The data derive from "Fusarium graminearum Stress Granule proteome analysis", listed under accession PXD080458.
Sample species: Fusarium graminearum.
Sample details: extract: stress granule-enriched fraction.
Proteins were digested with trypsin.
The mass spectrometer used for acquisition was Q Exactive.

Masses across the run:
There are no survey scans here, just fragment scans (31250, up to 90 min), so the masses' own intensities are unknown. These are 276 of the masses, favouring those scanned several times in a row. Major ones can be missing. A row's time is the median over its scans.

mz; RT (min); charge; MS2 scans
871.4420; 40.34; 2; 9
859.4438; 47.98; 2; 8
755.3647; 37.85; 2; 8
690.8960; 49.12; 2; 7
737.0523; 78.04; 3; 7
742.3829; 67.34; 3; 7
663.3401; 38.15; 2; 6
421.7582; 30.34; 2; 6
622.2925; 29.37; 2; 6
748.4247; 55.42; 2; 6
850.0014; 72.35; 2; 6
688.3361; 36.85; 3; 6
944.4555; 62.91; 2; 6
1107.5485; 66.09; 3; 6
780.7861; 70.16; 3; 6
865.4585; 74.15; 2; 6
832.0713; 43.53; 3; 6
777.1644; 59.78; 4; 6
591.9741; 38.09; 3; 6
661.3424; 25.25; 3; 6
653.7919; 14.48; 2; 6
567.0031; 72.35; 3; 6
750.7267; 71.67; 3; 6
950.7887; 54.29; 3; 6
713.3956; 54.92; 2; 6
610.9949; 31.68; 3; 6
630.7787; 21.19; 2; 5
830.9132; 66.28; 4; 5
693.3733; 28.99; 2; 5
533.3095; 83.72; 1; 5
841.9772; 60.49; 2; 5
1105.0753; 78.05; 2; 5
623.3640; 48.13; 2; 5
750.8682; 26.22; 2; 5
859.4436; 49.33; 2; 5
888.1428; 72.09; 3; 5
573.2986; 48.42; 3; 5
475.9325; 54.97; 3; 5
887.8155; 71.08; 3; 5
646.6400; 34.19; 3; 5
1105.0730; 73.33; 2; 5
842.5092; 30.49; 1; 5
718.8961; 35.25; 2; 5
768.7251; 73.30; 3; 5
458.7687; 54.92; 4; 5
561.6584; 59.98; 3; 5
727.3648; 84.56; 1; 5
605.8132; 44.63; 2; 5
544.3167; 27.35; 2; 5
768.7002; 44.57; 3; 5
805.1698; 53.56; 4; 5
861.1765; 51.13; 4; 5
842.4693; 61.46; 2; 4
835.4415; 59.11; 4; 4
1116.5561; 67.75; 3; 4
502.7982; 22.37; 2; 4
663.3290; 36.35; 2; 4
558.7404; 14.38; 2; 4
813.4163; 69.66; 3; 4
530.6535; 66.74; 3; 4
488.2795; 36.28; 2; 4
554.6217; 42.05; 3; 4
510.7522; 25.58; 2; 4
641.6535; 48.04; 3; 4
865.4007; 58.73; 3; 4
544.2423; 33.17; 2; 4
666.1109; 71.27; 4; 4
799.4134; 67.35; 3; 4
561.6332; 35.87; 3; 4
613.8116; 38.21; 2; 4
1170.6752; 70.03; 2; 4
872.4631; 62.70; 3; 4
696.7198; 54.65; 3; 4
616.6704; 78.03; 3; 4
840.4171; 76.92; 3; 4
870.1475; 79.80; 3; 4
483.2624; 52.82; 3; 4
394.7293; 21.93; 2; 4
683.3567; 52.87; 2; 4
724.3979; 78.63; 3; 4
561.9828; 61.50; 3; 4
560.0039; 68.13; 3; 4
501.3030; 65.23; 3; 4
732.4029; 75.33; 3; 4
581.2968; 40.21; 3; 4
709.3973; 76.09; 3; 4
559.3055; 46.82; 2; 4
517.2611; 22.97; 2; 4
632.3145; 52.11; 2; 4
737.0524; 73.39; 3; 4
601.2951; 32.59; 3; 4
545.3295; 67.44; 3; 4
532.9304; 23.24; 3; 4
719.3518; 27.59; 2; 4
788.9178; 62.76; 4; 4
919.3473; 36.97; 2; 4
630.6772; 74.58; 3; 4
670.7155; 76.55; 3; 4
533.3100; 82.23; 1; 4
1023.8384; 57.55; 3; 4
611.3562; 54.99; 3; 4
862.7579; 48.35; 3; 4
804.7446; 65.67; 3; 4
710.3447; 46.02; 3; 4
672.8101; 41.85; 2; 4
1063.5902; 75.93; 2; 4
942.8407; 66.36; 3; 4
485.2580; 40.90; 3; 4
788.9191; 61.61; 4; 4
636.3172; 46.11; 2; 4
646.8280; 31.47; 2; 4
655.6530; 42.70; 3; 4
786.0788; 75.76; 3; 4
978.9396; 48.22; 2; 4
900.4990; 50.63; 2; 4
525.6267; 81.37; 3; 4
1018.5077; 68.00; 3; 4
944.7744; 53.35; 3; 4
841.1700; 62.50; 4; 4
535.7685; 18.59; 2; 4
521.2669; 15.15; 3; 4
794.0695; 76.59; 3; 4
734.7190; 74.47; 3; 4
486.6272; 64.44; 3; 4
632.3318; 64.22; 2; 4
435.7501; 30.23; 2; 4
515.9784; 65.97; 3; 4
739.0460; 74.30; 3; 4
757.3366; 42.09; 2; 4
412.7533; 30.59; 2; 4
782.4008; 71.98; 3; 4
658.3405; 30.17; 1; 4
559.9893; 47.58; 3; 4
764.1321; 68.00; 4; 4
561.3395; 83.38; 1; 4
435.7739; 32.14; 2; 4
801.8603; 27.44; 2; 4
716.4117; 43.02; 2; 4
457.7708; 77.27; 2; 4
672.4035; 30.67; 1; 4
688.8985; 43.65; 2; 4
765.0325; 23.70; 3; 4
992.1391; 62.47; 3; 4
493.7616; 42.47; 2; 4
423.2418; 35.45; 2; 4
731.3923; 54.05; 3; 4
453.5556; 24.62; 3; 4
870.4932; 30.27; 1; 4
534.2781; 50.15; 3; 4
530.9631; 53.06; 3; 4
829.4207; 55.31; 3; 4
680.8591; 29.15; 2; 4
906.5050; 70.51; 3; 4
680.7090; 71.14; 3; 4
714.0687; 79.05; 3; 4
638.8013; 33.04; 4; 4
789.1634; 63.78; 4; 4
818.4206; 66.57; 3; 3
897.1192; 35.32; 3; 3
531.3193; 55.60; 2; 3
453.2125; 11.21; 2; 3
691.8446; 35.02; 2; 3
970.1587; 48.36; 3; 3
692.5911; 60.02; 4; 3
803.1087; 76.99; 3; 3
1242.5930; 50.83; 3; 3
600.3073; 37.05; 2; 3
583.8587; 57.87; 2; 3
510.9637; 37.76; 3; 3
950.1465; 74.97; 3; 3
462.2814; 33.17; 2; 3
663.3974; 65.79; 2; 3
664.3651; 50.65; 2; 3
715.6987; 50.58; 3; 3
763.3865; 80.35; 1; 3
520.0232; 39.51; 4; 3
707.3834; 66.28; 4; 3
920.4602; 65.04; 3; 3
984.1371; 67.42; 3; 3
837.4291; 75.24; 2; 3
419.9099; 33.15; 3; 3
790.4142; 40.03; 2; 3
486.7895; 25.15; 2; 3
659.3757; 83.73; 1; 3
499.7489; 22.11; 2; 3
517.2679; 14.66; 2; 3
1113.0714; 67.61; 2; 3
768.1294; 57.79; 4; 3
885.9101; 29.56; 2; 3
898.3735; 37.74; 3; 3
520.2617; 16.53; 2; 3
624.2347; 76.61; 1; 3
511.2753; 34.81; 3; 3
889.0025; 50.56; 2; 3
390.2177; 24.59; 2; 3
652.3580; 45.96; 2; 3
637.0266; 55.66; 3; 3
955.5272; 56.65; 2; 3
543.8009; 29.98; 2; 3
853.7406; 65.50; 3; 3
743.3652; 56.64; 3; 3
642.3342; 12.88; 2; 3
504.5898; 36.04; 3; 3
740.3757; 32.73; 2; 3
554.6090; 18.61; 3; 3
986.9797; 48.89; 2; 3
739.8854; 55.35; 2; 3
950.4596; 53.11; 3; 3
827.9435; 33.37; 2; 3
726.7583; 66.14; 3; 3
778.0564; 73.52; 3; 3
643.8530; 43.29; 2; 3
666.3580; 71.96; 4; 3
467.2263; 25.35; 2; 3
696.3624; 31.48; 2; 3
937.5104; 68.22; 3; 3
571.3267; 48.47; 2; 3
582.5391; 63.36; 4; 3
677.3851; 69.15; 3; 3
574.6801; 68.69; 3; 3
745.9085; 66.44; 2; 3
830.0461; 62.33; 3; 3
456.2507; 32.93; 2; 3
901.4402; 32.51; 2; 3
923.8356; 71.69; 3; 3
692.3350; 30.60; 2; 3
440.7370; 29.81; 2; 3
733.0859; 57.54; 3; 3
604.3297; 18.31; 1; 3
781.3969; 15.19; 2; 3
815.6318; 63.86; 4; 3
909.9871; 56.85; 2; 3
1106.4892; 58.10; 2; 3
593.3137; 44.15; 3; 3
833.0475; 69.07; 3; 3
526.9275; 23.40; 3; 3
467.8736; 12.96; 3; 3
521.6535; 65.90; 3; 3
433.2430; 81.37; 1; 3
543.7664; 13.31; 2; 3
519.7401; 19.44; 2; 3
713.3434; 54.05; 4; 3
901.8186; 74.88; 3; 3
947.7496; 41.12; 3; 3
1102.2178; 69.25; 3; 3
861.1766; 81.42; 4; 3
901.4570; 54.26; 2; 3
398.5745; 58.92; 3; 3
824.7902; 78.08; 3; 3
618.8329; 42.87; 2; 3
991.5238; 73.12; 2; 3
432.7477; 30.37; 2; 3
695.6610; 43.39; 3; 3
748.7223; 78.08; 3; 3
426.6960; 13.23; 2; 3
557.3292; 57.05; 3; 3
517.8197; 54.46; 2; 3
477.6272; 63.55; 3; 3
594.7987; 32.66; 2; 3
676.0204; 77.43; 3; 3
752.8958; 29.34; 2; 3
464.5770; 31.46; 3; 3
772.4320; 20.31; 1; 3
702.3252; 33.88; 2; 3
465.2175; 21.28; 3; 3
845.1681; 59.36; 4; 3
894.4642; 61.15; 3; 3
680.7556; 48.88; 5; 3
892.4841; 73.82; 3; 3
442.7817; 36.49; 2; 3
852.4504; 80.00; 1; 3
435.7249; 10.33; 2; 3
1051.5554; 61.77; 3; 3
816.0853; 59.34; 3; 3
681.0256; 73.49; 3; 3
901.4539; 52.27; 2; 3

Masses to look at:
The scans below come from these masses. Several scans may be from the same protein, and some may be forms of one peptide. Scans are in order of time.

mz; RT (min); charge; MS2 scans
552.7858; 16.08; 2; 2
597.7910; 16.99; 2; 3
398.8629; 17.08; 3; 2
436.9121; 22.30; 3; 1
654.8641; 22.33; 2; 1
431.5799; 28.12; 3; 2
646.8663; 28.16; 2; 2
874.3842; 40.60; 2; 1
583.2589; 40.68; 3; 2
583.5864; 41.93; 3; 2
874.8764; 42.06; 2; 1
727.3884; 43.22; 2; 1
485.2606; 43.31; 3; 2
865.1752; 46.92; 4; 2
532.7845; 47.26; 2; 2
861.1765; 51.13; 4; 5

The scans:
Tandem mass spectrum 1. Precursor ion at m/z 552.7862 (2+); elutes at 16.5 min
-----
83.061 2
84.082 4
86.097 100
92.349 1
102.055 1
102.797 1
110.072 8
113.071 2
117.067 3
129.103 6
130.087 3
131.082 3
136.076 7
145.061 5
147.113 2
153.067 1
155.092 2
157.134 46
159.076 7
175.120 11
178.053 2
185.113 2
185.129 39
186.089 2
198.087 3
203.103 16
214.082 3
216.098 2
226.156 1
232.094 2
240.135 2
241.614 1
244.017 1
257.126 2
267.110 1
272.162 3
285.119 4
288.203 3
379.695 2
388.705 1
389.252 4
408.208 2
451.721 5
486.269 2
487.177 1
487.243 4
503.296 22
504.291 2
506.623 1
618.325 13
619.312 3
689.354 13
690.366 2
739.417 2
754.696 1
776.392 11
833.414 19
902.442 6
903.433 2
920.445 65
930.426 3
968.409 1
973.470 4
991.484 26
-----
Annotation: 86.097 [immonium L/I]; 117.067 [internal SG-CO]; 131.082 [internal AS-CO]; 145.061 [internal SG]; 157.134 [a2]; 159.076 [internal AS]; 175.120 [y1]; 185.129 [b2]; 198.087 [internal NT-H2O]; 214.082 [internal SGS-H2O]; 216.098 [internal NT]; 232.094 [internal SGS]; 272.162 [b3]; 288.203 [y2]; 379.695 [y7-H2O^2]; 389.252 [y3]; 408.208 [y8-H2O^2]; 451.721 [y9-H2O^2]; 486.269 [y4-NH3]; 503.296 [y4]; 618.325 [y5]; 689.354 [y6]; 776.392 [y7]; 833.414 [y8]; 902.442 [y9-H2O]; 920.445 [y9]; 973.470 [y10-H2O]; 991.484 [y10]
Call: IASGSADNTIR, probability 0.99
Protein: Eukaryotic translation initiation factor 3 subunit I (TIF34, A0A2H3FFC3, Gibberella zeae)

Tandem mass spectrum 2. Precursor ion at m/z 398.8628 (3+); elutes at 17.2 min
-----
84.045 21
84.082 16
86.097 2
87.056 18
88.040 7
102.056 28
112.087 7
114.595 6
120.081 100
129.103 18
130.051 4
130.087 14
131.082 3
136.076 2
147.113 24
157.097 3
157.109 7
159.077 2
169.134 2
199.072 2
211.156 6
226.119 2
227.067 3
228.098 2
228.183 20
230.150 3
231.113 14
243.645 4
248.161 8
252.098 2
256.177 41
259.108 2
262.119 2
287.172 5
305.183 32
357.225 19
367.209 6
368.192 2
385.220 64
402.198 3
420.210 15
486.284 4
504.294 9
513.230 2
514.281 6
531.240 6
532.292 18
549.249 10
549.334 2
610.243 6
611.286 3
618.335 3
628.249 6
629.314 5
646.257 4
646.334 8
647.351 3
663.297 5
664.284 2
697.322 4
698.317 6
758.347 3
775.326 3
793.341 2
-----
Annotation: 84.045 [immonium E-H2O]; 84.082 [immonium K-NH3]; 87.056 [immonium N]; 88.040 [immonium D]; 102.056 [immonium E]; 112.087 [immonium R-NH3]; 120.081 [immonium F]; 129.103 [y1-H2O]; 130.087 [y1-NH3]; 131.082 [internal GT-CO]; 147.113 [y1]; 159.077 [internal GT]; 228.183 [a2]; 230.150 [y2-H2O]; 248.161 [y2]; 256.177 [b2]; 262.119 [internal FN]; 287.172 [y3-H2O]; 305.183 [y3]; 357.225 [a3]; 367.209 [b3-H2O]; 368.192 [b3-NH3]; 385.220 [b3]; 402.198 [y4-H2O]; 420.210 [y4]; 504.294 [a4]; 514.281 [b4-H2O]; 531.240 [y5-H2O]; 532.292 [b4]; 549.249 [y5]; 618.335 [a5]; 646.334 [b5]; 663.297 [y6]; 758.347 [b6-NH3]; 793.341 [y7-NH3]
Call: RVEFNEDGTK, probability 0.99
Protein: Eukaryotic translation initiation factor 3 subunit I (TIF34, A0A2H3FFC3, Gibberella zeae)

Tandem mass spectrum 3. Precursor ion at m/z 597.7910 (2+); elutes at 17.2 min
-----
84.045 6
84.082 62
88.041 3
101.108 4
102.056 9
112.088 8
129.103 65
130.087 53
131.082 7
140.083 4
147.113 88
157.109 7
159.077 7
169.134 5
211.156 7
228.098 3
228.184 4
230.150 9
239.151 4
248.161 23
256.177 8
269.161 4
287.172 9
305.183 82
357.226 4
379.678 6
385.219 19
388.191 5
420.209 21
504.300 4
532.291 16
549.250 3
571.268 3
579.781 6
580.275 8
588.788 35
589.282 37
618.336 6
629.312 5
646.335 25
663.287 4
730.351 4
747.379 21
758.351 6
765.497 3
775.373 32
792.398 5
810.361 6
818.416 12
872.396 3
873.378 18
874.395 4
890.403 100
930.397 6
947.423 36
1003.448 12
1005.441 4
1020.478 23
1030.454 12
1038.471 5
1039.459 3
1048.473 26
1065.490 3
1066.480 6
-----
Same neutral mass as scan 2, at another charge and at about the same time. Recurring here: scan 2's b3, b4, b5, y1, y2, y3, y4 and y5.
Annotation: 84.045 [immonium E-H2O]; 84.082 [immonium K-NH3]; 88.041 [immonium D]; 101.108 [immonium K]; 102.056 [immonium E]; 112.088 [immonium R-NH3]; 129.103 [y1-H2O]; 130.087 [y1-NH3]; 131.082 [internal GT-CO]; 147.113 [y1]; 159.077 [internal GT]; 228.184 [a2]; 230.150 [y2-H2O]; 239.151 [b2-NH3]; 248.161 [y2]; 256.177 [b2]; 287.172 [y3-H2O]; 305.183 [y3]; 357.226 [a3]; 379.678 [b6-NH3^2]; 385.219 [b3]; 388.191 [b6^2]; 420.209 [y4]; 532.291 [b4]; 549.250 [y5]; 588.788 [precursor-H2O^2]; 589.282 [precursor-NH3^2]; 618.336 [a5]; 629.312 [b5-NH3]; 646.335 [b5]; 747.379 [a6]; 758.351 [b6-NH3]; 775.373 [b6]; 810.361 [y7]; 872.396 [b7-H2O]; 873.378 [b7-NH3]; 890.403 [b7]; 930.397 [b8-NH3]; 947.423 [b8]; 1020.478 [a9]; 1030.454 [b9-H2O]; 1038.471 [y9]; 1048.473 [b9]
Call: RVEFNEDGTK, probability 0.99
Protein: Eukaryotic translation initiation factor 3 subunit I (TIF34, A0A2H3FFC3, Gibberella zeae)

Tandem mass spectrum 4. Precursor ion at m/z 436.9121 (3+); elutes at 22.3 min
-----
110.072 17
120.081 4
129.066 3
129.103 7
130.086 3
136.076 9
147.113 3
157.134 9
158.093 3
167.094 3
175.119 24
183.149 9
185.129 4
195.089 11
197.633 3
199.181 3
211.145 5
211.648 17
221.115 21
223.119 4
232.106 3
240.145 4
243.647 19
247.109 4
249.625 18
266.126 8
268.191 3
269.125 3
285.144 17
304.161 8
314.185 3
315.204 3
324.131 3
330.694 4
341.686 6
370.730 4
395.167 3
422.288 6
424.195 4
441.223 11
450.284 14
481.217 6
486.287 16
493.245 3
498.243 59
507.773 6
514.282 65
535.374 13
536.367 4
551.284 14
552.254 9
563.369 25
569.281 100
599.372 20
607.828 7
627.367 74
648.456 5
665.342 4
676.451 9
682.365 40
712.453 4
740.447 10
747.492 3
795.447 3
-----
Annotation: 110.072 [immonium H]; 129.066 [internal AG]; 157.134 [internal LA-CO]; 158.093 [y1-NH3]; 167.094 [internal GH-CO]; 175.119 [y1]; 183.149 [internal PI-CO]; 185.129 [internal LA]; 195.089 [internal GH]; 211.145 [internal PI]; 221.115 [y3^2]; 240.145 [b2-CH4SO]; 249.625 [y4^2]; 266.126 [internal AGH]; 285.144 [y5^2]; 304.161 [y2]; 314.185 [b5^2]; 324.131 [internal GHE]; 341.686 [y6^2]; 370.730 [b6^2]; 395.167 [internal AGHE]; 424.195 [y3-NH3]; 441.223 [y3]; 450.284 [b4-CH4SO]; 481.217 [y4-NH3]; 486.287 [a4]; 498.243 [y4]; 514.282 [b4]; 552.254 [y5-NH3]; 563.369 [b5-CH4SO]; 569.281 [y5]; 599.372 [a5]; 627.367 [b5]; 665.342 [y6-NH3]; 676.451 [b6-CH4SO]; 682.365 [y6]; 712.453 [a6]; 740.447 [b6]; 747.492 [b7-CH4SO]; 795.447 [y7]
Call: M[Oxidation]RPILLAGHER, probability 0.99
Protein: Eukaryotic translation initiation factor 3 subunit I (TIF34, A0A2H3FFC3, Gibberella zeae)

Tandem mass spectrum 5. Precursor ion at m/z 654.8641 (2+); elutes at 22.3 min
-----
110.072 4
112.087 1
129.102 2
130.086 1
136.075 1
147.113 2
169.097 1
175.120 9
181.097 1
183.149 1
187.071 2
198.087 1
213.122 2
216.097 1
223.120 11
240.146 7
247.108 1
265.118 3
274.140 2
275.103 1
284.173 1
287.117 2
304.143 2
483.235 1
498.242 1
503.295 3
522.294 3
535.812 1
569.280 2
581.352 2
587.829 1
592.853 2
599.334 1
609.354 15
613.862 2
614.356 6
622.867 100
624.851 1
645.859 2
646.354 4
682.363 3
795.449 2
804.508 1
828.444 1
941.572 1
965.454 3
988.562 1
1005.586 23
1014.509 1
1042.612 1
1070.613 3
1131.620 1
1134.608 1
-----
The same neutral mass as scan 4, at another charge and at about the same time. Shared peaks include that scan's y1, y4, y5, y6 and y7.
Annotation: 110.072 [immonium H]; 112.087 [immonium R-NH3]; 175.120 [y1]; 240.146 [b2-CH4SO]; 287.117 [b2-NH3]; 304.143 [b2]; 498.242 [y4]; 503.295 [b9^2]; 569.280 [y5]; 581.352 [y10^2]; 609.354 [b5-H2O]; 622.867 [precursor-CH4SO^2]; 645.859 [precursor-H2O^2]; 646.354 [precursor-NH3^2]; 682.363 [y6]; 795.449 [y7]; 804.508 [b8-CH4SO]; 941.572 [b9-CH4SO]; 988.562 [y9-NH3]; 1005.586 [b9]; 1070.613 [b10-CH4SO]; 1134.608 [b10]
Call: M[Oxidation]RPILLAGHER, probability 0.99
Protein: Eukaryotic translation initiation factor 3 subunit I (TIF34, A0A2H3FFC3, Gibberella zeae)

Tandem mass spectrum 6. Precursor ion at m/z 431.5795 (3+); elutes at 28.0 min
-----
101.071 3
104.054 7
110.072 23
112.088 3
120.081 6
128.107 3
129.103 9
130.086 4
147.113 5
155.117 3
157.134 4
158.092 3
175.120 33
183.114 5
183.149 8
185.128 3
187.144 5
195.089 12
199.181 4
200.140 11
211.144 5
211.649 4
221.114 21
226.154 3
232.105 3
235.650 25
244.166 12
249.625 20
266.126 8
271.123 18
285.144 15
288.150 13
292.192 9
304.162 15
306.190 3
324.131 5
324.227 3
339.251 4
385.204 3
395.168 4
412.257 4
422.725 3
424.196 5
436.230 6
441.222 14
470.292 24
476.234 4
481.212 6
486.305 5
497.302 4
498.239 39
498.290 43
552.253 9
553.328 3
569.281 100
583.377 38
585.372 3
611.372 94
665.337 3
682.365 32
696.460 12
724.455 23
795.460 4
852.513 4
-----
Against scan 5, the neutral mass is about 16.00 Da lighter. Shared peaks include scan 5's y1, y4, y5 and y6. Shifted by that mass: that scan's b2 to 288.150.
Annotation: 104.054 [immonium M]; 110.072 [immonium H]; 112.088 [immonium R-NH3]; 157.134 [internal LA-CO]; 158.092 [y1-NH3]; 175.120 [y1]; 183.149 [internal PI-CO]; 185.128 [internal LA]; 195.089 [internal GH]; 211.144 [internal PI]; 221.114 [y3^2]; 249.625 [y4^2]; 266.126 [internal AGH]; 271.123 [b2-NH3]; 285.144 [y5^2]; 288.150 [b2]; 304.162 [y2]; 306.190 [b5^2]; 324.131 [internal GHE]; 324.227 [internal PIL]; 385.204 [b3]; 395.168 [internal AGHE]; 424.196 [y3-NH3]; 441.222 [y3]; 470.292 [a4]; 481.212 [y4-NH3]; 498.239 [y4]; 498.290 [b4]; 552.253 [y5-NH3]; 569.281 [y5]; 583.377 [a5]; 611.372 [b5]; 665.337 [y6-NH3]; 682.365 [y6]; 696.460 [a6]; 724.455 [b6]; 852.513 [b8]
Call: MRPILLAGHER, probability 0.99
Protein: Eukaryotic translation initiation factor 3 subunit I (TIF34, A0A2H3FFC3, Gibberella zeae)

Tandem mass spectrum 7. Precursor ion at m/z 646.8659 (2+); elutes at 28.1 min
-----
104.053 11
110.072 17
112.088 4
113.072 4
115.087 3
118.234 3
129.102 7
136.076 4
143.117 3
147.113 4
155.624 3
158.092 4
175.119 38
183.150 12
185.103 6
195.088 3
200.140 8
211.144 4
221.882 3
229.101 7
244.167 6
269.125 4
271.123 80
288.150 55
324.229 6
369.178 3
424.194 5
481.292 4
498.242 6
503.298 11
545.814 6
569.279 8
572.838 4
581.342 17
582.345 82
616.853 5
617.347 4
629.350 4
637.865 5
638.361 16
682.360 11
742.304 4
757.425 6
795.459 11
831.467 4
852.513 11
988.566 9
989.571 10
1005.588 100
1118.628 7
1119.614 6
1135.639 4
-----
Same neutral mass as scan 6, in a different charge state and at about the same time. Shared peaks include scan 6's b2, b8, y1, y4, y5 and y6.
Annotation: 104.053 [immonium M]; 110.072 [immonium H]; 112.088 [immonium R-NH3]; 158.092 [y1-NH3]; 175.119 [y1]; 183.150 [internal PI-CO]; 195.088 [internal GH]; 211.144 [internal PI]; 271.123 [b2-NH3]; 288.150 [b2]; 324.229 [internal PIL]; 424.194 [y3-NH3]; 498.242 [y4]; 503.298 [y9^2]; 569.279 [y5]; 572.838 [y10-NH3^2]; 581.342 [y10^2]; 637.865 [precursor-H2O^2]; 638.361 [precursor-NH3^2]; 682.360 [y6]; 795.459 [y7]; 852.513 [b8]; 988.566 [y9-NH3]; 989.571 [b9]; 1005.588 [y9]; 1118.628 [b10]
Call: MRPILLAGHER, probability 0.99
Protein: Eukaryotic translation initiation factor 3 subunit I (TIF34, A0A2H3FFC3, Gibberella zeae)

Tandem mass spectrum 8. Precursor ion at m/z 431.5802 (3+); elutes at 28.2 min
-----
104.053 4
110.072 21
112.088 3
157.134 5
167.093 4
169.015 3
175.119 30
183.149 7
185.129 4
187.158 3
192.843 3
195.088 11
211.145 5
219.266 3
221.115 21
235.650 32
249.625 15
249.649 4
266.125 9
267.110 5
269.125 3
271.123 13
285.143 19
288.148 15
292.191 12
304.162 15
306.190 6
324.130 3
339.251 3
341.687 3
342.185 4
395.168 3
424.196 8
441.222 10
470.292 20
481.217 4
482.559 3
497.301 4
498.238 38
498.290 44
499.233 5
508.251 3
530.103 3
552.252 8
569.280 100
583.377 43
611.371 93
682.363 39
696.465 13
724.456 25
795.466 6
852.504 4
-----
The same neutral mass as scan 7, at another charge and at about the same time. Recurring here: that scan's b2, b8, y1, y4, y5 and y6.
Annotation: 104.053 [immonium M]; 110.072 [immonium H]; 112.088 [immonium R-NH3]; 157.134 [internal LA-CO]; 167.093 [internal GH-CO]; 175.119 [y1]; 183.149 [internal PI-CO]; 185.129 [internal LA]; 195.088 [internal GH]; 211.145 [internal PI]; 221.115 [y3^2]; 249.625 [y4^2]; 249.649 [b4^2]; 266.125 [internal AGH]; 267.110 [internal HE]; 271.123 [b2-NH3]; 285.143 [y5^2]; 288.148 [b2]; 304.162 [y2]; 306.190 [b5^2]; 324.130 [internal GHE]; 341.687 [y6^2]; 395.168 [internal AGHE]; 424.196 [y3-NH3]; 441.222 [y3]; 470.292 [a4]; 481.217 [y4-NH3]; 498.238 [y4]; 498.290 [b4]; 552.252 [y5-NH3]; 569.280 [y5]; 583.377 [a5]; 611.371 [b5]; 682.363 [y6]; 696.465 [a6]; 724.456 [b6]; 852.504 [b8]
Call: MRPILLAGHER, probability 0.99
Protein: Eukaryotic translation initiation factor 3 subunit I (TIF34, A0A2H3FFC3, Gibberella zeae)

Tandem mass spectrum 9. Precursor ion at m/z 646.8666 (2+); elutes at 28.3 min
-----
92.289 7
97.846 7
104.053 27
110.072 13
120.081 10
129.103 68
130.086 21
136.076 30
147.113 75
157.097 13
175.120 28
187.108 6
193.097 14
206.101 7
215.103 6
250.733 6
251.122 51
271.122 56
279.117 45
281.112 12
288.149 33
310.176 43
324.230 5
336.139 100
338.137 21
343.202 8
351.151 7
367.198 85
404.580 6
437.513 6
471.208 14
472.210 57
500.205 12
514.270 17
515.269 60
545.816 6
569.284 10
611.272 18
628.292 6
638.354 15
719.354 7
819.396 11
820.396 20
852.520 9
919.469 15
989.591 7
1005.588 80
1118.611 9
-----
The same neutral mass as scan 8, at another charge and at about the same time. Recurring here: scan 8's b2, b8, y1 and y5.
Annotation: 104.053 [immonium M]; 110.072 [immonium H]; 175.120 [y1]; 271.122 [b2-NH3]; 288.149 [b2]; 324.230 [internal PIL]; 367.198 [b3-H2O]; 569.284 [y5]; 638.354 [precursor-NH3^2]; 852.520 [b8]; 989.591 [b9]; 1005.588 [y9]; 1118.611 [b10]
Call: MRPILLAGHER, probability 0.98
Protein: Eukaryotic translation initiation factor 3 subunit I (TIF34, A0A2H3FFC3, Gibberella zeae)

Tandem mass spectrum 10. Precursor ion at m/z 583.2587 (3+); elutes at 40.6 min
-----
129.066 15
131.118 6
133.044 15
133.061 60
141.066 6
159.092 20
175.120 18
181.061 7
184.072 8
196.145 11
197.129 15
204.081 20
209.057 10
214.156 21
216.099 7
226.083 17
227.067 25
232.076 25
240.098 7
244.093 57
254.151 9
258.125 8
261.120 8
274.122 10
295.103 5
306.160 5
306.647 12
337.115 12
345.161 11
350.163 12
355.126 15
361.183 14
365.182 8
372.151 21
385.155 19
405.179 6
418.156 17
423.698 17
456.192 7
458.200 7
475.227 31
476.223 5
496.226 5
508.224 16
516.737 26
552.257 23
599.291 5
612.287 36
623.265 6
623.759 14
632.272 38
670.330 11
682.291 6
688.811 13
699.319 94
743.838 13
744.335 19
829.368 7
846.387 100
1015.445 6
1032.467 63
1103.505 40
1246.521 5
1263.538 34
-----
Annotation: 133.044 [immonium C(cam)]; 159.092 [immonium W]; 175.120 [y1]; 204.081 [internal C[Carbamidomethyl]A-CO]; 216.099 [a2]; 226.083 [b2-H2O]; 227.067 [b2-NH3]; 232.076 [internal C[Carbamidomethyl]A]; 244.093 [b2]; 258.125 [internal AW]; 274.122 [internal IC[Carbamidomethyl]]; 306.647 [y5^2]; 345.161 [internal IC[Carbamidomethyl]A]; 350.163 [y6^2]; 355.126 [b3-NH3]; 361.183 [y3]; 372.151 [b3]; 418.156 [internal C[Carbamidomethyl]AW]; 423.698 [y7^2]; 458.200 [y4-NH3]; 475.227 [y4]; 508.224 [y8-NH3^2]; 516.737 [y8^2]; 552.257 [y9^2]; 612.287 [y5]; 623.265 [y10-H2O^2]; 623.759 [y10-NH3^2]; 632.272 [y10^2]; 682.291 [y6-NH3]; 688.811 [y11^2]; 699.319 [y6]; 743.838 [y12-H2O^2]; 744.335 [y12-NH3^2]; 829.368 [y7-NH3]; 846.387 [y7]; 1015.445 [y8-NH3]; 1032.467 [y8]; 1103.505 [y9]; 1263.538 [y10]
Call: DQQIC[Carbamidomethyl]AWFSHNGER, probability 0.99
Protein: Eukaryotic translation initiation factor 3 subunit I (TIF34, A0A2H3FFC3, Gibberella zeae)

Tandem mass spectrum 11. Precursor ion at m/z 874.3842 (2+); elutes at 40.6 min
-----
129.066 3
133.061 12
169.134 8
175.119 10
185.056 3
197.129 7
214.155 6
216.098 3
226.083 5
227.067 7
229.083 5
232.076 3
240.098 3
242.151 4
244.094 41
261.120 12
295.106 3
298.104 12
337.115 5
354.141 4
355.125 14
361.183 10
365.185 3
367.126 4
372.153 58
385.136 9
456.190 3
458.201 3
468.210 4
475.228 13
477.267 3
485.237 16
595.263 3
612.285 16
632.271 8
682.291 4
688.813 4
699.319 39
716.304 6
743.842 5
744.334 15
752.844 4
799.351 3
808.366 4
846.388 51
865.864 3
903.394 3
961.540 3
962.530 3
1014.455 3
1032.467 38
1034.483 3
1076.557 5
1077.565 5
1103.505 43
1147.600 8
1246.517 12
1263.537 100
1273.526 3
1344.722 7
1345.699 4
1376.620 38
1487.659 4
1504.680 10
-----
The same neutral mass as scan 10, at another charge and at about the same time. Shared peaks include scan 10's y5, y6, y7, y8, y9, y10, y10^2 and y11^2.
Annotation: 175.119 [y1]; 214.155 [internal QI-CO]; 216.098 [a2]; 226.083 [b2-H2O]; 227.067 [b2-NH3]; 232.076 [internal C[Carbamidomethyl]A]; 242.151 [internal QI]; 244.094 [b2]; 354.141 [b3-H2O]; 355.125 [b3-NH3]; 361.183 [y3]; 372.153 [b3]; 458.201 [y4-NH3]; 468.210 [b4-NH3]; 475.228 [y4]; 485.237 [b4]; 595.263 [y5-NH3]; 612.285 [y5]; 632.271 [y10^2]; 682.291 [y6-NH3]; 688.813 [y11^2]; 699.319 [y6]; 716.304 [b6]; 743.842 [y12-H2O^2]; 744.334 [y12-NH3^2]; 752.844 [y12^2]; 808.366 [y13-NH3^2]; 846.388 [y7]; 865.864 [precursor-NH3^2]; 1014.455 [y8-H2O]; 1032.467 [y8]; 1103.505 [y9]; 1246.517 [y10-NH3]; 1263.537 [y10]; 1376.620 [y11]; 1487.659 [y12-NH3]; 1504.680 [y12]
Call: DQQIC[Carbamidomethyl]AWFSHNGER, probability 0.99
Protein: Eukaryotic translation initiation factor 3 subunit I (TIF34, A0A2H3FFC3, Gibberella zeae)

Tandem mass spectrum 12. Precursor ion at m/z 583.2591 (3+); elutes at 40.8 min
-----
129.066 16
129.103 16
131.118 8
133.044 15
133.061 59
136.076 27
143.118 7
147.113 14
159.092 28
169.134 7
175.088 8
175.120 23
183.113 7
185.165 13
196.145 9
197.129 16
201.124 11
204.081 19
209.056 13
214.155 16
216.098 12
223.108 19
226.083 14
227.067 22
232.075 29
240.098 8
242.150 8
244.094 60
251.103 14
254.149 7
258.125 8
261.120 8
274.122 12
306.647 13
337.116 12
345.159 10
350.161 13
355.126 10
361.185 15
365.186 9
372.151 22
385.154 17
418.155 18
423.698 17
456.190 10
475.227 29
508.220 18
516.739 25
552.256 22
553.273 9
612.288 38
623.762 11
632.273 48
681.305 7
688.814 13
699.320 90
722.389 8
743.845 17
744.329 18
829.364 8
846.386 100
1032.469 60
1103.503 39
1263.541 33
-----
The same precursor as scan 10 and at about the same time. Recurring here: that scan's y7^2, y8, y8^2, y9, y9^2, y10, y10^2 and y11^2.
Annotation: 133.044 [immonium C(cam)]; 159.092 [immonium W]; 175.120 [y1]; 204.081 [internal C[Carbamidomethyl]A-CO]; 214.155 [internal QI-CO]; 216.098 [a2]; 226.083 [b2-H2O]; 227.067 [b2-NH3]; 232.075 [internal C[Carbamidomethyl]A]; 242.150 [internal QI]; 244.094 [b2]; 258.125 [internal AW]; 274.122 [internal IC[Carbamidomethyl]]; 306.647 [y5^2]; 345.159 [internal IC[Carbamidomethyl]A]; 350.161 [y6^2]; 355.126 [b3-NH3]; 361.185 [y3]; 372.151 [b3]; 418.155 [internal C[Carbamidomethyl]AW]; 423.698 [y7^2]; 475.227 [y4]; 508.220 [y8-NH3^2]; 516.739 [y8^2]; 552.256 [y9^2]; 612.288 [y5]; 623.762 [y10-NH3^2]; 632.273 [y10^2]; 681.305 [y6-H2O]; 688.814 [y11^2]; 699.320 [y6]; 743.845 [y12-H2O^2]; 744.329 [y12-NH3^2]; 829.364 [y7-NH3]; 846.386 [y7]; 1032.469 [y8]; 1103.503 [y9]; 1263.541 [y10]
Call: DQQIC[Carbamidomethyl]AWFSHNGER, probability 0.99
Protein: Eukaryotic translation initiation factor 3 subunit I (TIF34, A0A2H3FFC3, Gibberella zeae)

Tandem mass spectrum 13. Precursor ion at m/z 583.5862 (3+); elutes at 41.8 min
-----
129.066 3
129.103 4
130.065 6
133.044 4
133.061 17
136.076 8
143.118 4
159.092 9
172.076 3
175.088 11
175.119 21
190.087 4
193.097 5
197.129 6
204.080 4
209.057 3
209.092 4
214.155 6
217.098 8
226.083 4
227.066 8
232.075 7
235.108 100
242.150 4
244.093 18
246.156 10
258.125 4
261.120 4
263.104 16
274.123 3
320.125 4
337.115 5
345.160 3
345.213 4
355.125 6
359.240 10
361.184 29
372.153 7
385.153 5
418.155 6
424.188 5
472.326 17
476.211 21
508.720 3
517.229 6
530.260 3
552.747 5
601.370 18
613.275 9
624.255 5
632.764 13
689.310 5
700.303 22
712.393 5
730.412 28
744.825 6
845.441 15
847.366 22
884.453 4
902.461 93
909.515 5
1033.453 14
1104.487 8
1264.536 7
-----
Compared with scan 12, this peptide measures about 0.98 Da heavier. Shared peaks include scan 12's b2, b3, y1 and y3. Moved by the same mass, divided by the ion's charge: scan 12's y4 to 476.211, y5 to 613.275, y6 to 700.303, y7 to 847.366, y7^2 to 424.188.
Annotation: 133.044 [immonium C(cam)]; 159.092 [immonium W]; 175.119 [y1]; 226.083 [b2-H2O]; 227.066 [b2-NH3]; 244.093 [b2]; 345.160 [internal IC[Carbamidomethyl]A]; 355.125 [b3-NH3]; 361.184 [y3]; 372.153 [b3]; 418.155 [internal C[Carbamidomethyl]AW]; 424.188 [y7^2]; 476.211 [y4]; 508.720 [y8-NH3^2]; 517.229 [y8^2]; 552.747 [y9^2]; 613.275 [y5]; 624.255 [y10-NH3^2]; 632.764 [y10^2]; 689.310 [y11^2]; 700.303 [y6]; 744.825 [y12-NH3^2]; 847.366 [y7]; 1033.453 [y8]; 1104.487 [y9]
Call: DQQIC[Carbamidomethyl]AWFSHN[Deamidated]GER, probability 0.99
Protein: Eukaryotic translation initiation factor 3 subunit I (TIF34, A0A2H3FFC3, Gibberella zeae)

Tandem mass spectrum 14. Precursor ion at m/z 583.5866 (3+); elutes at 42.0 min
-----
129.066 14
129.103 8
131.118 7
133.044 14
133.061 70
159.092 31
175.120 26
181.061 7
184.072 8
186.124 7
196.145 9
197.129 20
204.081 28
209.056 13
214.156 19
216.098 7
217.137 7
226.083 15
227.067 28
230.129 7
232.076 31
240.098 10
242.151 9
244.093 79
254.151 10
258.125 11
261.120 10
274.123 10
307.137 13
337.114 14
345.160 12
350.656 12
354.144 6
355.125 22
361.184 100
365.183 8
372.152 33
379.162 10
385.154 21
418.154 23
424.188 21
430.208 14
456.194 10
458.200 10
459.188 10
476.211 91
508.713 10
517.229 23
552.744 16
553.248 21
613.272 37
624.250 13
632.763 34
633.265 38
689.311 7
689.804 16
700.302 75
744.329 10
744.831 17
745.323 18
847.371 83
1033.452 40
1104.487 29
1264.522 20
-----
The same precursor as scan 13 and at about the same time. Recurring here: scan 13's y7, y7^2, y8, y8^2, y9, y9^2, y10^2 and y11^2.
Annotation: 133.044 [immonium C(cam)]; 159.092 [immonium W]; 175.120 [y1]; 204.081 [internal C[Carbamidomethyl]A-CO]; 214.156 [internal QI-CO]; 216.098 [a2]; 226.083 [b2-H2O]; 227.067 [b2-NH3]; 230.129 [internal AW-CO]; 232.076 [internal C[Carbamidomethyl]A]; 242.151 [internal QI]; 244.093 [b2]; 258.125 [internal AW]; 274.123 [internal IC[Carbamidomethyl]]; 307.137 [y5^2]; 345.160 [internal IC[Carbamidomethyl]A]; 350.656 [y6^2]; 354.144 [b3-H2O]; 355.125 [b3-NH3]; 361.184 [y3]; 372.152 [b3]; 418.154 [internal C[Carbamidomethyl]AW]; 424.188 [y7^2]; 458.200 [y4-H2O]; 459.188 [y4-NH3]; 476.211 [y4]; 508.713 [y8-NH3^2]; 517.229 [y8^2]; 552.744 [y9^2]; 553.248 [y9^2 13C]; 613.272 [y5]; 624.250 [y10-NH3^2]; 632.763 [y10^2]; 633.265 [y10^2 13C]; 689.311 [y11^2]; 700.302 [y6]; 744.329 [y12-H2O^2]; 847.371 [y7]; 1033.452 [y8]; 1104.487 [y9]; 1264.522 [y10]
Call: DQQIC[Carbamidomethyl]AWFSHN[Deamidated]GER, probability 0.99
Protein: Eukaryotic translation initiation factor 3 subunit I (TIF34, A0A2H3FFC3, Gibberella zeae)

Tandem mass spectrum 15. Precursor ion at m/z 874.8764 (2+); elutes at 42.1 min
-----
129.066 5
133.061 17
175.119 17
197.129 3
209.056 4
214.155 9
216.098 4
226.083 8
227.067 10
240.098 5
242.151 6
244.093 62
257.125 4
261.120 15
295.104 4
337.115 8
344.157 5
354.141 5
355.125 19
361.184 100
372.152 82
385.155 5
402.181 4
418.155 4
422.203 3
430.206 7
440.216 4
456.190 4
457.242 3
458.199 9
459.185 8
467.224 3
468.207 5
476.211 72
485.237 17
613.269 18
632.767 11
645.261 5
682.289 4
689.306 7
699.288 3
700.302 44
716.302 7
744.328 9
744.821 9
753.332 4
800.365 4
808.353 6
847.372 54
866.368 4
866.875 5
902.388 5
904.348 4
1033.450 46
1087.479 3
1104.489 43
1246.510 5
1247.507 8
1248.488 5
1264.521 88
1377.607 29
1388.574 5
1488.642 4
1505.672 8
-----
Same neutral mass as scan 14, at another charge and at about the same time. Shared peaks include that scan's y5, y6, y7, y8, y9, y10, y10^2 and y11^2.
Annotation: 175.119 [y1]; 214.155 [internal QI-CO]; 216.098 [a2]; 226.083 [b2-H2O]; 227.067 [b2-NH3]; 242.151 [internal QI]; 244.093 [b2]; 257.125 [internal QQ]; 344.157 [a3]; 354.141 [b3-H2O]; 355.125 [b3-NH3]; 361.184 [y3]; 372.152 [b3]; 402.181 [internal QIC[Carbamidomethyl]]; 418.155 [internal C[Carbamidomethyl]AW]; 457.242 [a4]; 458.199 [y4-H2O]; 459.185 [y4-NH3]; 467.224 [b4-H2O]; 468.207 [b4-NH3]; 476.211 [y4]; 485.237 [b4]; 613.269 [y5]; 632.767 [y10^2]; 645.261 [b5]; 682.289 [y6-H2O]; 689.306 [y11^2]; 700.302 [y6]; 716.302 [b6]; 744.328 [y12-H2O^2]; 744.821 [y12-NH3^2]; 753.332 [y12^2]; 808.353 [y13-H2O^2]; 847.372 [y7]; 866.368 [precursor-NH3^2]; 866.875 [precursor-NH3^2 13C]; 902.388 [b7]; 1033.450 [y8]; 1104.489 [y9]; 1246.510 [y10-H2O]; 1264.521 [y10]; 1377.607 [y11]; 1388.574 [b11]; 1488.642 [y12-NH3]; 1505.672 [y12]
Call: DQQIC[Carbamidomethyl]AWFSHN[Deamidated]GER, probability 0.99
Protein: Eukaryotic translation initiation factor 3 subunit I (TIF34, A0A2H3FFC3, Gibberella zeae)

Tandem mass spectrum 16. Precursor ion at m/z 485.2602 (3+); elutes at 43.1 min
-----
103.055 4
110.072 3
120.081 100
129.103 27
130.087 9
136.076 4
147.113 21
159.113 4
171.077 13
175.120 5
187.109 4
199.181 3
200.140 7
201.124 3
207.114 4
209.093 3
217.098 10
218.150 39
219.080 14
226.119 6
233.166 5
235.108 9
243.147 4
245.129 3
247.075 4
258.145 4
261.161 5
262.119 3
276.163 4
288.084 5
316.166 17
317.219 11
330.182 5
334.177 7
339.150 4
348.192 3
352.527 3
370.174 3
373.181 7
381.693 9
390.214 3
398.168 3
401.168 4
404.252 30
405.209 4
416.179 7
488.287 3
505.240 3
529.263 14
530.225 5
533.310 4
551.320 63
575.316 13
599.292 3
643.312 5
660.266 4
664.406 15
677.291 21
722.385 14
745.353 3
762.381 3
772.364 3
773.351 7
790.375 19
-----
Annotation: 120.081 [immonium F]; 129.103 [y1-H2O]; 130.087 [y1-NH3]; 147.113 [y1]; 159.113 [y3^2]; 187.109 [internal SV]; 200.140 [y2-H2O]; 201.124 [y2-NH3]; 207.114 [internal FS-CO]; 217.098 [internal FS-H2O]; 218.150 [y2]; 233.166 [internal IF-CO]; 235.108 [internal FS]; 243.147 [internal NK]; 258.145 [internal SVA]; 261.161 [internal IF]; 262.119 [b2]; 276.163 [y5^2]; 288.084 [internal DGD]; 316.166 [internal FSV-H2O]; 317.219 [y3]; 330.182 [internal IFS-H2O]; 334.177 [internal FSV]; 339.150 [b6^2]; 348.192 [internal IFS]; 390.214 [b3]; 401.168 [internal DGDL]; 404.252 [y4]; 416.179 [internal KDGD]; 505.240 [b4]; 533.310 [y5-H2O]; 551.320 [y5]; 660.266 [b6-NH3]; 664.406 [y6]; 677.291 [b6]; 762.381 [a7]; 772.364 [b7-H2O]; 773.351 [b7-NH3]; 790.375 [b7]
Call: FNKDGDLIFSVAK, probability 0.99
Protein: Eukaryotic translation initiation factor 3 subunit I (TIF34, A0A2H3FFC3, Gibberella zeae)

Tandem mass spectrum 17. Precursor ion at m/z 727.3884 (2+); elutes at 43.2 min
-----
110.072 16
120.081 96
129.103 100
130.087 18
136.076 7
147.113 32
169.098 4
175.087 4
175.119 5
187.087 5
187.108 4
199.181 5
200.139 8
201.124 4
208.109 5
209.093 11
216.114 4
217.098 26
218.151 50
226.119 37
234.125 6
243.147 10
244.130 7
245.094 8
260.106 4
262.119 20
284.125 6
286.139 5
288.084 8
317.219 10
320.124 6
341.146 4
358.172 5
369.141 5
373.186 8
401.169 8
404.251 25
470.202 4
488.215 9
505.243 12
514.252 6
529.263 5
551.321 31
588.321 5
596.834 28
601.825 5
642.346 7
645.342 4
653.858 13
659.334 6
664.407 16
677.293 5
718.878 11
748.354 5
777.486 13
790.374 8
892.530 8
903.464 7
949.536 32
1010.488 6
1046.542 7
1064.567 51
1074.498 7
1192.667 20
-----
Same neutral mass as scan 16, in a different charge state and at about the same time. The peaks in common include scan 16's b6, b7, y1, y2, y3, y4, y5 and y6.
Annotation: 120.081 [immonium F]; 129.103 [y1-H2O]; 130.087 [y1-NH3]; 147.113 [y1]; 169.098 [internal SV-H2O]; 187.108 [internal SV]; 200.139 [y2-H2O]; 201.124 [y2-NH3]; 218.151 [y2]; 234.125 [a2]; 243.147 [internal NK]; 244.130 [internal KD]; 245.094 [b2-NH3]; 262.119 [b2]; 286.139 [internal GDL]; 288.084 [internal DGD]; 317.219 [y3]; 358.172 [internal NKD]; 373.186 [b3-NH3]; 401.169 [internal DGDL]; 404.251 [y4]; 488.215 [b4-NH3]; 505.243 [b4]; 551.321 [y5]; 588.321 [y11-NH3^2]; 596.834 [y11^2]; 653.858 [y12^2]; 664.407 [y6]; 677.293 [b6]; 718.878 [precursor-NH3^2]; 777.486 [y7]; 790.374 [b7]; 903.464 [b8]; 949.536 [y9]; 1046.542 [y10-H2O]; 1064.567 [y10]; 1192.667 [y11]
Call: FNKDGDLIFSVAK, probability 0.99
Protein: Eukaryotic translation initiation factor 3 subunit I (TIF34, A0A2H3FFC3, Gibberella zeae)

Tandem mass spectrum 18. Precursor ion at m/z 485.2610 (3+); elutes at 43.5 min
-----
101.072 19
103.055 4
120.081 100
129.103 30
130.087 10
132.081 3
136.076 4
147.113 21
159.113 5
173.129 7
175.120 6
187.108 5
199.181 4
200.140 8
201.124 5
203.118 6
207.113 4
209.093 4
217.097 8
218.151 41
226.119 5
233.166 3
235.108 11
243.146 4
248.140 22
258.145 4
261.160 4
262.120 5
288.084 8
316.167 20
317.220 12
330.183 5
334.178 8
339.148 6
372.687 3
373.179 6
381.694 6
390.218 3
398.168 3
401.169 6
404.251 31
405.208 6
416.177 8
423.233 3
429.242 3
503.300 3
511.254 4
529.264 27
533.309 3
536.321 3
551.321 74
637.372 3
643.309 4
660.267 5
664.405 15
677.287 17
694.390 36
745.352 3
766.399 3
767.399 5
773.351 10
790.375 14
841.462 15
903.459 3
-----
The same neutral mass as scan 17, at another charge and at about the same time. The peaks in common include scan 17's b7, b8, y1, y2, y3, y4, y5 and y6.
Annotation: 120.081 [immonium F]; 129.103 [y1-H2O]; 130.087 [y1-NH3]; 147.113 [y1]; 159.113 [y3^2]; 187.108 [internal SV]; 200.140 [y2-H2O]; 201.124 [y2-NH3]; 207.113 [internal FS-CO]; 217.097 [internal FS-H2O]; 218.151 [y2]; 233.166 [internal IF-CO]; 235.108 [internal FS]; 243.146 [internal NK]; 258.145 [internal SVA]; 261.160 [internal IF]; 262.120 [b2]; 288.084 [internal DGD]; 316.167 [internal FSV-H2O]; 317.220 [y3]; 334.178 [internal FSV]; 339.148 [b6^2]; 390.218 [b3]; 401.169 [internal DGDL]; 404.251 [y4]; 416.177 [internal KDGD]; 533.309 [y5-H2O]; 551.321 [y5]; 660.267 [b6-NH3]; 664.405 [y6]; 677.287 [b6]; 773.351 [b7-NH3]; 790.375 [b7]; 903.459 [b8]
Call: FNKDGDLIFSVAK, probability 0.99
Protein: Eukaryotic translation initiation factor 3 subunit I (TIF34, A0A2H3FFC3, Gibberella zeae)

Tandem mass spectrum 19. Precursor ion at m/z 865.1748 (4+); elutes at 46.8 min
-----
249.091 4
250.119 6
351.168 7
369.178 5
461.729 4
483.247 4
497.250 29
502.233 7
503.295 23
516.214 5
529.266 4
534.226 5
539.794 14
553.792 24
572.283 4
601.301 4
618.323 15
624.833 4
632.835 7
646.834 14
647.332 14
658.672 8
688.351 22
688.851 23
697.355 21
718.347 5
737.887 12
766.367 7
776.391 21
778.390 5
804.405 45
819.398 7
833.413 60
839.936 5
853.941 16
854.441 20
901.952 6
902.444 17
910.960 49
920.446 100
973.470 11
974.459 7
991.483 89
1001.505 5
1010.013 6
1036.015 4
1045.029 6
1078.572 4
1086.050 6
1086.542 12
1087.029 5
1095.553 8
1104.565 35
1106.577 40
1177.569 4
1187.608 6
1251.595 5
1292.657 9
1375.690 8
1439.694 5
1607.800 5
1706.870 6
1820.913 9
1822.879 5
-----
Compared with scan 1, the neutral mass is about 2353.11 Da heavier. The peaks in common include that scan's y4, y5, y7, y8, y9 and y10.
Annotation: 249.091 [internal TM[Oxidation]]; 461.729 [b9^2]; 497.250 [b10^2]; 502.233 [internal WTVD]; 503.295 [y4]; 534.226 [internal PTSTM[Oxidation]]; 553.792 [b11^2]; 572.283 [b5]; 601.301 [y5-NH3]; 618.323 [y5]; 646.834 [b12^2]; 647.332 [b12^2 13C]; 688.351 [b13-H2O^2]; 688.851 [b13-H2O^2 13C]; 697.355 [b13^2]; 737.887 [b14-H2O^2]; 766.367 [b7]; 776.391 [y7]; 804.405 [b15^2]; 819.398 [y16^2]; 833.413 [y8]; 853.941 [b16^2]; 854.441 [b16^2 13C]; 901.952 [b17-H2O^2]; 910.960 [b17^2]; 920.446 [y9]; 973.470 [y10-H2O]; 974.459 [y10-NH3]; 991.483 [y10]; 1001.505 [b19-NH3^2]; 1010.013 [b19^2]; 1104.565 [y11]; 1106.577 [b11]; 1177.569 [b22^2]; 1187.608 [y12-CH4SO]; 1251.595 [y12]; 1292.657 [b12]; 1375.690 [b13-H2O]; 1439.694 [y14]; 1607.800 [b15]; 1706.870 [b16]; 1820.913 [b17]
Call: LGTYHGHVGAIWTVDVNPTSTM[Oxidation]IASGSADNTIR, probability 0.99
Protein: Eukaryotic translation initiation factor 3 subunit I (TIF34, A0A2H3FFC3, Gibberella zeae)

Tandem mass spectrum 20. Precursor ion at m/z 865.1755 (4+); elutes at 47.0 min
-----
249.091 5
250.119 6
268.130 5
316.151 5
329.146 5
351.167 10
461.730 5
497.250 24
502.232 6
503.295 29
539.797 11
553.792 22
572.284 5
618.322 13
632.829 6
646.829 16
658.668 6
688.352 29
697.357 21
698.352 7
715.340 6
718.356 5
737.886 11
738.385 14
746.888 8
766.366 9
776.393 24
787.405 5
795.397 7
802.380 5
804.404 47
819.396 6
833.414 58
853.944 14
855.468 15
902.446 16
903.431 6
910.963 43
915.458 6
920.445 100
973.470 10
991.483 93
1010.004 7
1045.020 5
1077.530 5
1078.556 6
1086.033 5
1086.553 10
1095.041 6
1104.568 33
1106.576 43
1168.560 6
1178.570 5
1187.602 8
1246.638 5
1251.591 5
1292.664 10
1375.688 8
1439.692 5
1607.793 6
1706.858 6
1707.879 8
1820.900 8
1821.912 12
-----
The same precursor as scan 19 and at about the same time. The peaks in common include scan 19's y7, y8, y9, y10, y11, y12, y14 and y16^2.
Annotation: 249.091 [internal TM[Oxidation]]; 316.151 [internal TVD]; 329.146 [internal DVN]; 461.730 [b9^2]; 497.250 [b10^2]; 502.232 [internal WTVD]; 503.295 [y4]; 553.792 [b11^2]; 572.284 [b5]; 618.322 [y5]; 646.829 [b12^2]; 688.352 [b13-H2O^2]; 697.357 [b13^2]; 737.886 [b14-H2O^2]; 738.385 [b14-H2O^2 13C]; 746.888 [b14^2]; 766.366 [b7]; 776.393 [y7]; 795.397 [b15-H2O^2]; 804.404 [b15^2]; 819.396 [y16^2]; 833.414 [y8]; 853.944 [b16^2]; 910.963 [b17^2]; 920.445 [y9]; 973.470 [y10-H2O]; 991.483 [y10]; 1010.004 [b19^2]; 1045.020 [b20-NH3^2]; 1086.553 [y11-H2O]; 1095.041 [b21-H2O^2]; 1104.568 [y11]; 1106.576 [b11]; 1168.560 [b22-H2O^2]; 1187.602 [y12-CH4SO]; 1251.591 [y12]; 1292.664 [b12]; 1375.688 [b13-H2O]; 1439.692 [y14]; 1607.793 [b15]; 1706.858 [b16]; 1820.900 [b17]; 1821.912 [b17 13C]
Call: LGTYHGHVGAIWTVDVNPTSTM[Oxidation]IASGSADNTIR, probability 0.99
Protein: Eukaryotic translation initiation factor 3 subunit I (TIF34, A0A2H3FFC3, Gibberella zeae)

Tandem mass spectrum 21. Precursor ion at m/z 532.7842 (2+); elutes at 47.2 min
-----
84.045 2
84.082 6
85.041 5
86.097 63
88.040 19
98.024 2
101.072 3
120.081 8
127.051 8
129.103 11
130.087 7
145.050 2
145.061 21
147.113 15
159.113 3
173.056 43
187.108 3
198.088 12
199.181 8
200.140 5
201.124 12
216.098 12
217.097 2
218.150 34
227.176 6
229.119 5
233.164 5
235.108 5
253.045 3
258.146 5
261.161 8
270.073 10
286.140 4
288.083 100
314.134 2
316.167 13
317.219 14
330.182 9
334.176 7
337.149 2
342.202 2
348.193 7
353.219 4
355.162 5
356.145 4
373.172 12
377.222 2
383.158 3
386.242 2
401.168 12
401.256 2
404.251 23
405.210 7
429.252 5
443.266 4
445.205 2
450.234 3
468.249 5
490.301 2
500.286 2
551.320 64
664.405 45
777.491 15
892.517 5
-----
Relative to scan 16, this peptide measures about 389.20 Da lighter. Recurring here: that scan's y1, y2, y3, y4, y5 and y6. Shifted by that mass: that scan's b6 to 288.083 (b3 here), b7 to 401.168 (b4 here).
Annotation: 84.082 [immonium K-NH3]; 86.097 [immonium L/I]; 88.040 [a1]; 120.081 [immonium F]; 129.103 [y1-H2O]; 130.087 [y1-NH3]; 145.061 [a2]; 147.113 [y1]; 159.113 [internal SV-CO]; 173.056 [b2]; 187.108 [internal SV]; 199.181 [internal LI-CO]; 200.140 [y2-H2O]; 201.124 [y2-NH3]; 217.097 [internal FS-H2O]; 218.150 [y2]; 227.176 [internal LI]; 229.119 [internal DL]; 233.164 [internal IF-CO]; 235.108 [internal FS]; 258.146 [internal SVA]; 261.161 [internal IF]; 270.073 [b3-H2O]; 286.140 [internal GDL]; 288.083 [b3]; 316.167 [internal FSV-H2O]; 317.219 [y3]; 330.182 [internal IFS-H2O]; 334.176 [internal FSV]; 342.202 [internal DLI]; 348.193 [internal IFS]; 373.172 [a4]; 383.158 [b4-H2O]; 386.242 [y4-H2O]; 401.168 [b4]; 404.251 [y4]; 551.320 [y5]; 664.405 [y6]; 777.491 [y7]; 892.517 [y8]
Call: DGDLIFSVAK, probability 0.99
Protein: Eukaryotic translation initiation factor 3 subunit I (TIF34, A0A2H3FFC3, Gibberella zeae)

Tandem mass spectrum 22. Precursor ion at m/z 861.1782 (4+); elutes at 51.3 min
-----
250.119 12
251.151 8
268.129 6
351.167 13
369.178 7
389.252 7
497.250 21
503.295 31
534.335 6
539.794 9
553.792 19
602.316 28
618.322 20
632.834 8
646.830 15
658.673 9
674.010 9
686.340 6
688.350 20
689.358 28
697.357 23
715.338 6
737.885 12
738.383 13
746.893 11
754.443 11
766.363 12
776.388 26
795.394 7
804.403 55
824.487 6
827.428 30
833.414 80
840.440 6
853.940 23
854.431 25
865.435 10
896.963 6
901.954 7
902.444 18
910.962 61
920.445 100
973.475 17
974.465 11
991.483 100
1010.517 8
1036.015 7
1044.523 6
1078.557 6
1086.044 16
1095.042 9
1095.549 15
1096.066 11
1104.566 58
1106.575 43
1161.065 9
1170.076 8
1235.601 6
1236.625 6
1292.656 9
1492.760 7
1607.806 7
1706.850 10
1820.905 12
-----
Against scan 19, this peptide measures about 15.99 Da lighter. The peaks in common include scan 19's b17^2, y4, y5, y7, y8, y9, y10 and y11. Shifted by that mass: scan 19's y12 to 1235.601.
Annotation: 389.252 [y3]; 497.250 [b10^2]; 503.295 [y4]; 553.792 [b11^2]; 618.322 [y5]; 646.830 [b12^2]; 688.350 [b13-H2O^2]; 689.358 [y6]; 697.357 [b13^2]; 737.885 [b14-H2O^2]; 738.383 [b14-H2O^2 13C]; 746.893 [b14^2]; 766.363 [b7]; 776.388 [y7]; 795.394 [b15-H2O^2]; 804.403 [b15^2]; 833.414 [y8]; 853.940 [b16^2]; 865.435 [b8]; 901.954 [b17-H2O^2]; 910.962 [b17^2]; 920.445 [y9]; 973.475 [y10-H2O]; 974.465 [y10-NH3]; 991.483 [y10]; 1044.523 [b20-H2O^2]; 1095.042 [b21-H2O^2]; 1095.549 [b21-H2O^2 13C]; 1104.566 [y11]; 1106.575 [b11]; 1161.065 [b22-NH3^2]; 1235.601 [y12]; 1292.656 [b12]; 1492.760 [b14]; 1607.806 [b15]; 1820.905 [b17]
Call: LGTYHGHVGAIWTVDVNPTSTMIASGSADNTIR, probability 0.99
Protein: Eukaryotic translation initiation factor 3 subunit I (TIF34, A0A2H3FFC3, Gibberella zeae)

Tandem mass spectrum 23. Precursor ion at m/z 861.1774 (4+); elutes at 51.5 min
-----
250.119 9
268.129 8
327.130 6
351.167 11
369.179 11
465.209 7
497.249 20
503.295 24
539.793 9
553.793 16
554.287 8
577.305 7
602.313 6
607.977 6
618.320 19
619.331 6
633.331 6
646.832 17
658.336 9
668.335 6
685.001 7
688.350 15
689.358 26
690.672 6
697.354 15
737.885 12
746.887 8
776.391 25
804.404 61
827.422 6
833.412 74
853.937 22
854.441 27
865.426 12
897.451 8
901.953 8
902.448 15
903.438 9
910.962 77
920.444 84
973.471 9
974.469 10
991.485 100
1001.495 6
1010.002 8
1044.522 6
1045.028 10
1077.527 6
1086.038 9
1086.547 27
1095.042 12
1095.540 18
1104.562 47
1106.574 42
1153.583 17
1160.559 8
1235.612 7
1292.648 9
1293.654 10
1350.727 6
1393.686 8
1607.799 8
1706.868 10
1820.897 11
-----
Same precursor as scan 22 and at about the same time. Recurring here: scan 22's y5, y6, y7, y8, y9, y10, y11 and y12.
Annotation: 497.249 [b10^2]; 503.295 [y4]; 553.793 [b11^2]; 618.320 [y5]; 646.832 [b12^2]; 688.350 [b13-H2O^2]; 689.358 [y6]; 697.354 [b13^2]; 737.885 [b14-H2O^2]; 746.887 [b14^2]; 776.391 [y7]; 804.404 [b15^2]; 833.412 [y8]; 853.937 [b16^2]; 854.441 [b16^2 13C]; 865.426 [b8]; 901.953 [b17-H2O^2]; 902.448 [y9-H2O]; 910.962 [b17^2]; 920.444 [y9]; 973.471 [y10-H2O]; 974.469 [y10-NH3]; 991.485 [y10]; 1001.495 [b19-NH3^2]; 1010.002 [b19^2]; 1044.522 [b20-H2O^2]; 1045.028 [b20-NH3^2]; 1086.547 [y11-H2O]; 1095.042 [b21-H2O^2]; 1095.540 [b21-NH3^2]; 1104.562 [y11]; 1106.574 [b11]; 1160.559 [b22-H2O^2]; 1235.612 [y12]; 1292.648 [b12]; 1293.654 [b12 13C]; 1393.686 [b13]; 1607.799 [b15]; 1706.868 [b16]; 1820.897 [b17]
Call: LGTYHGHVGAIWTVDVNPTSTMIASGSADNTIR, probability 0.99
Protein: Eukaryotic translation initiation factor 3 subunit I (TIF34, A0A2H3FFC3, Gibberella zeae)

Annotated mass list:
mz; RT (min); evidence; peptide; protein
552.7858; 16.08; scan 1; IASGSADNTIR; TIF34
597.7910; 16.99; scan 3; RVEFNEDGTK; TIF34
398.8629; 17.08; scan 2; RVEFNEDGTK; TIF34
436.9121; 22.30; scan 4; M[Oxidation]RPILLAGHER; TIF34
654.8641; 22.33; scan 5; M[Oxidation]RPILLAGHER; TIF34
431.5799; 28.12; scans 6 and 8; MRPILLAGHER; TIF34
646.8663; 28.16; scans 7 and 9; MRPILLAGHER; TIF34
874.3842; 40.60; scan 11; DQQIC[Carbamidomethyl]AWFSHNGER; TIF34
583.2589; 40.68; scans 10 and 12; DQQIC[Carbamidomethyl]AWFSHNGER; TIF34
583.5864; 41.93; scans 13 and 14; DQQIC[Carbamidomethyl]AWFSHN[Deamidated]GER; TIF34
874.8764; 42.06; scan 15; DQQIC[Carbamidomethyl]AWFSHN[Deamidated]GER; TIF34
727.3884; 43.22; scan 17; FNKDGDLIFSVAK; TIF34
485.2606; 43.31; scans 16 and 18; FNKDGDLIFSVAK; TIF34
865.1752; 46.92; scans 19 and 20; LGTYHGHVGAIWTVDVNPTSTM[Oxidation]IASGSADNTIR; TIF34
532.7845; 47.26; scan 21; DGDLIFSVAK; TIF34
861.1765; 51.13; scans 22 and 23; LGTYHGHVGAIWTVDVNPTSTMIASGSADNTIR; TIF34

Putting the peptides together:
- Scans 1, 2, 3, 4, 5, 6, 7, 8, 9, 10, 11, 12, 13, 14, 15, 16, 17, 18, 19, 20, 21, 22 and 23: 7 peptides of Eukaryotic translation initiation factor 3 subunit I (TIF34, A0A2H3FFC3, Gibberella zeae). These scans cover residues 1-11, 18-77 and 98-107 of its 337 residues.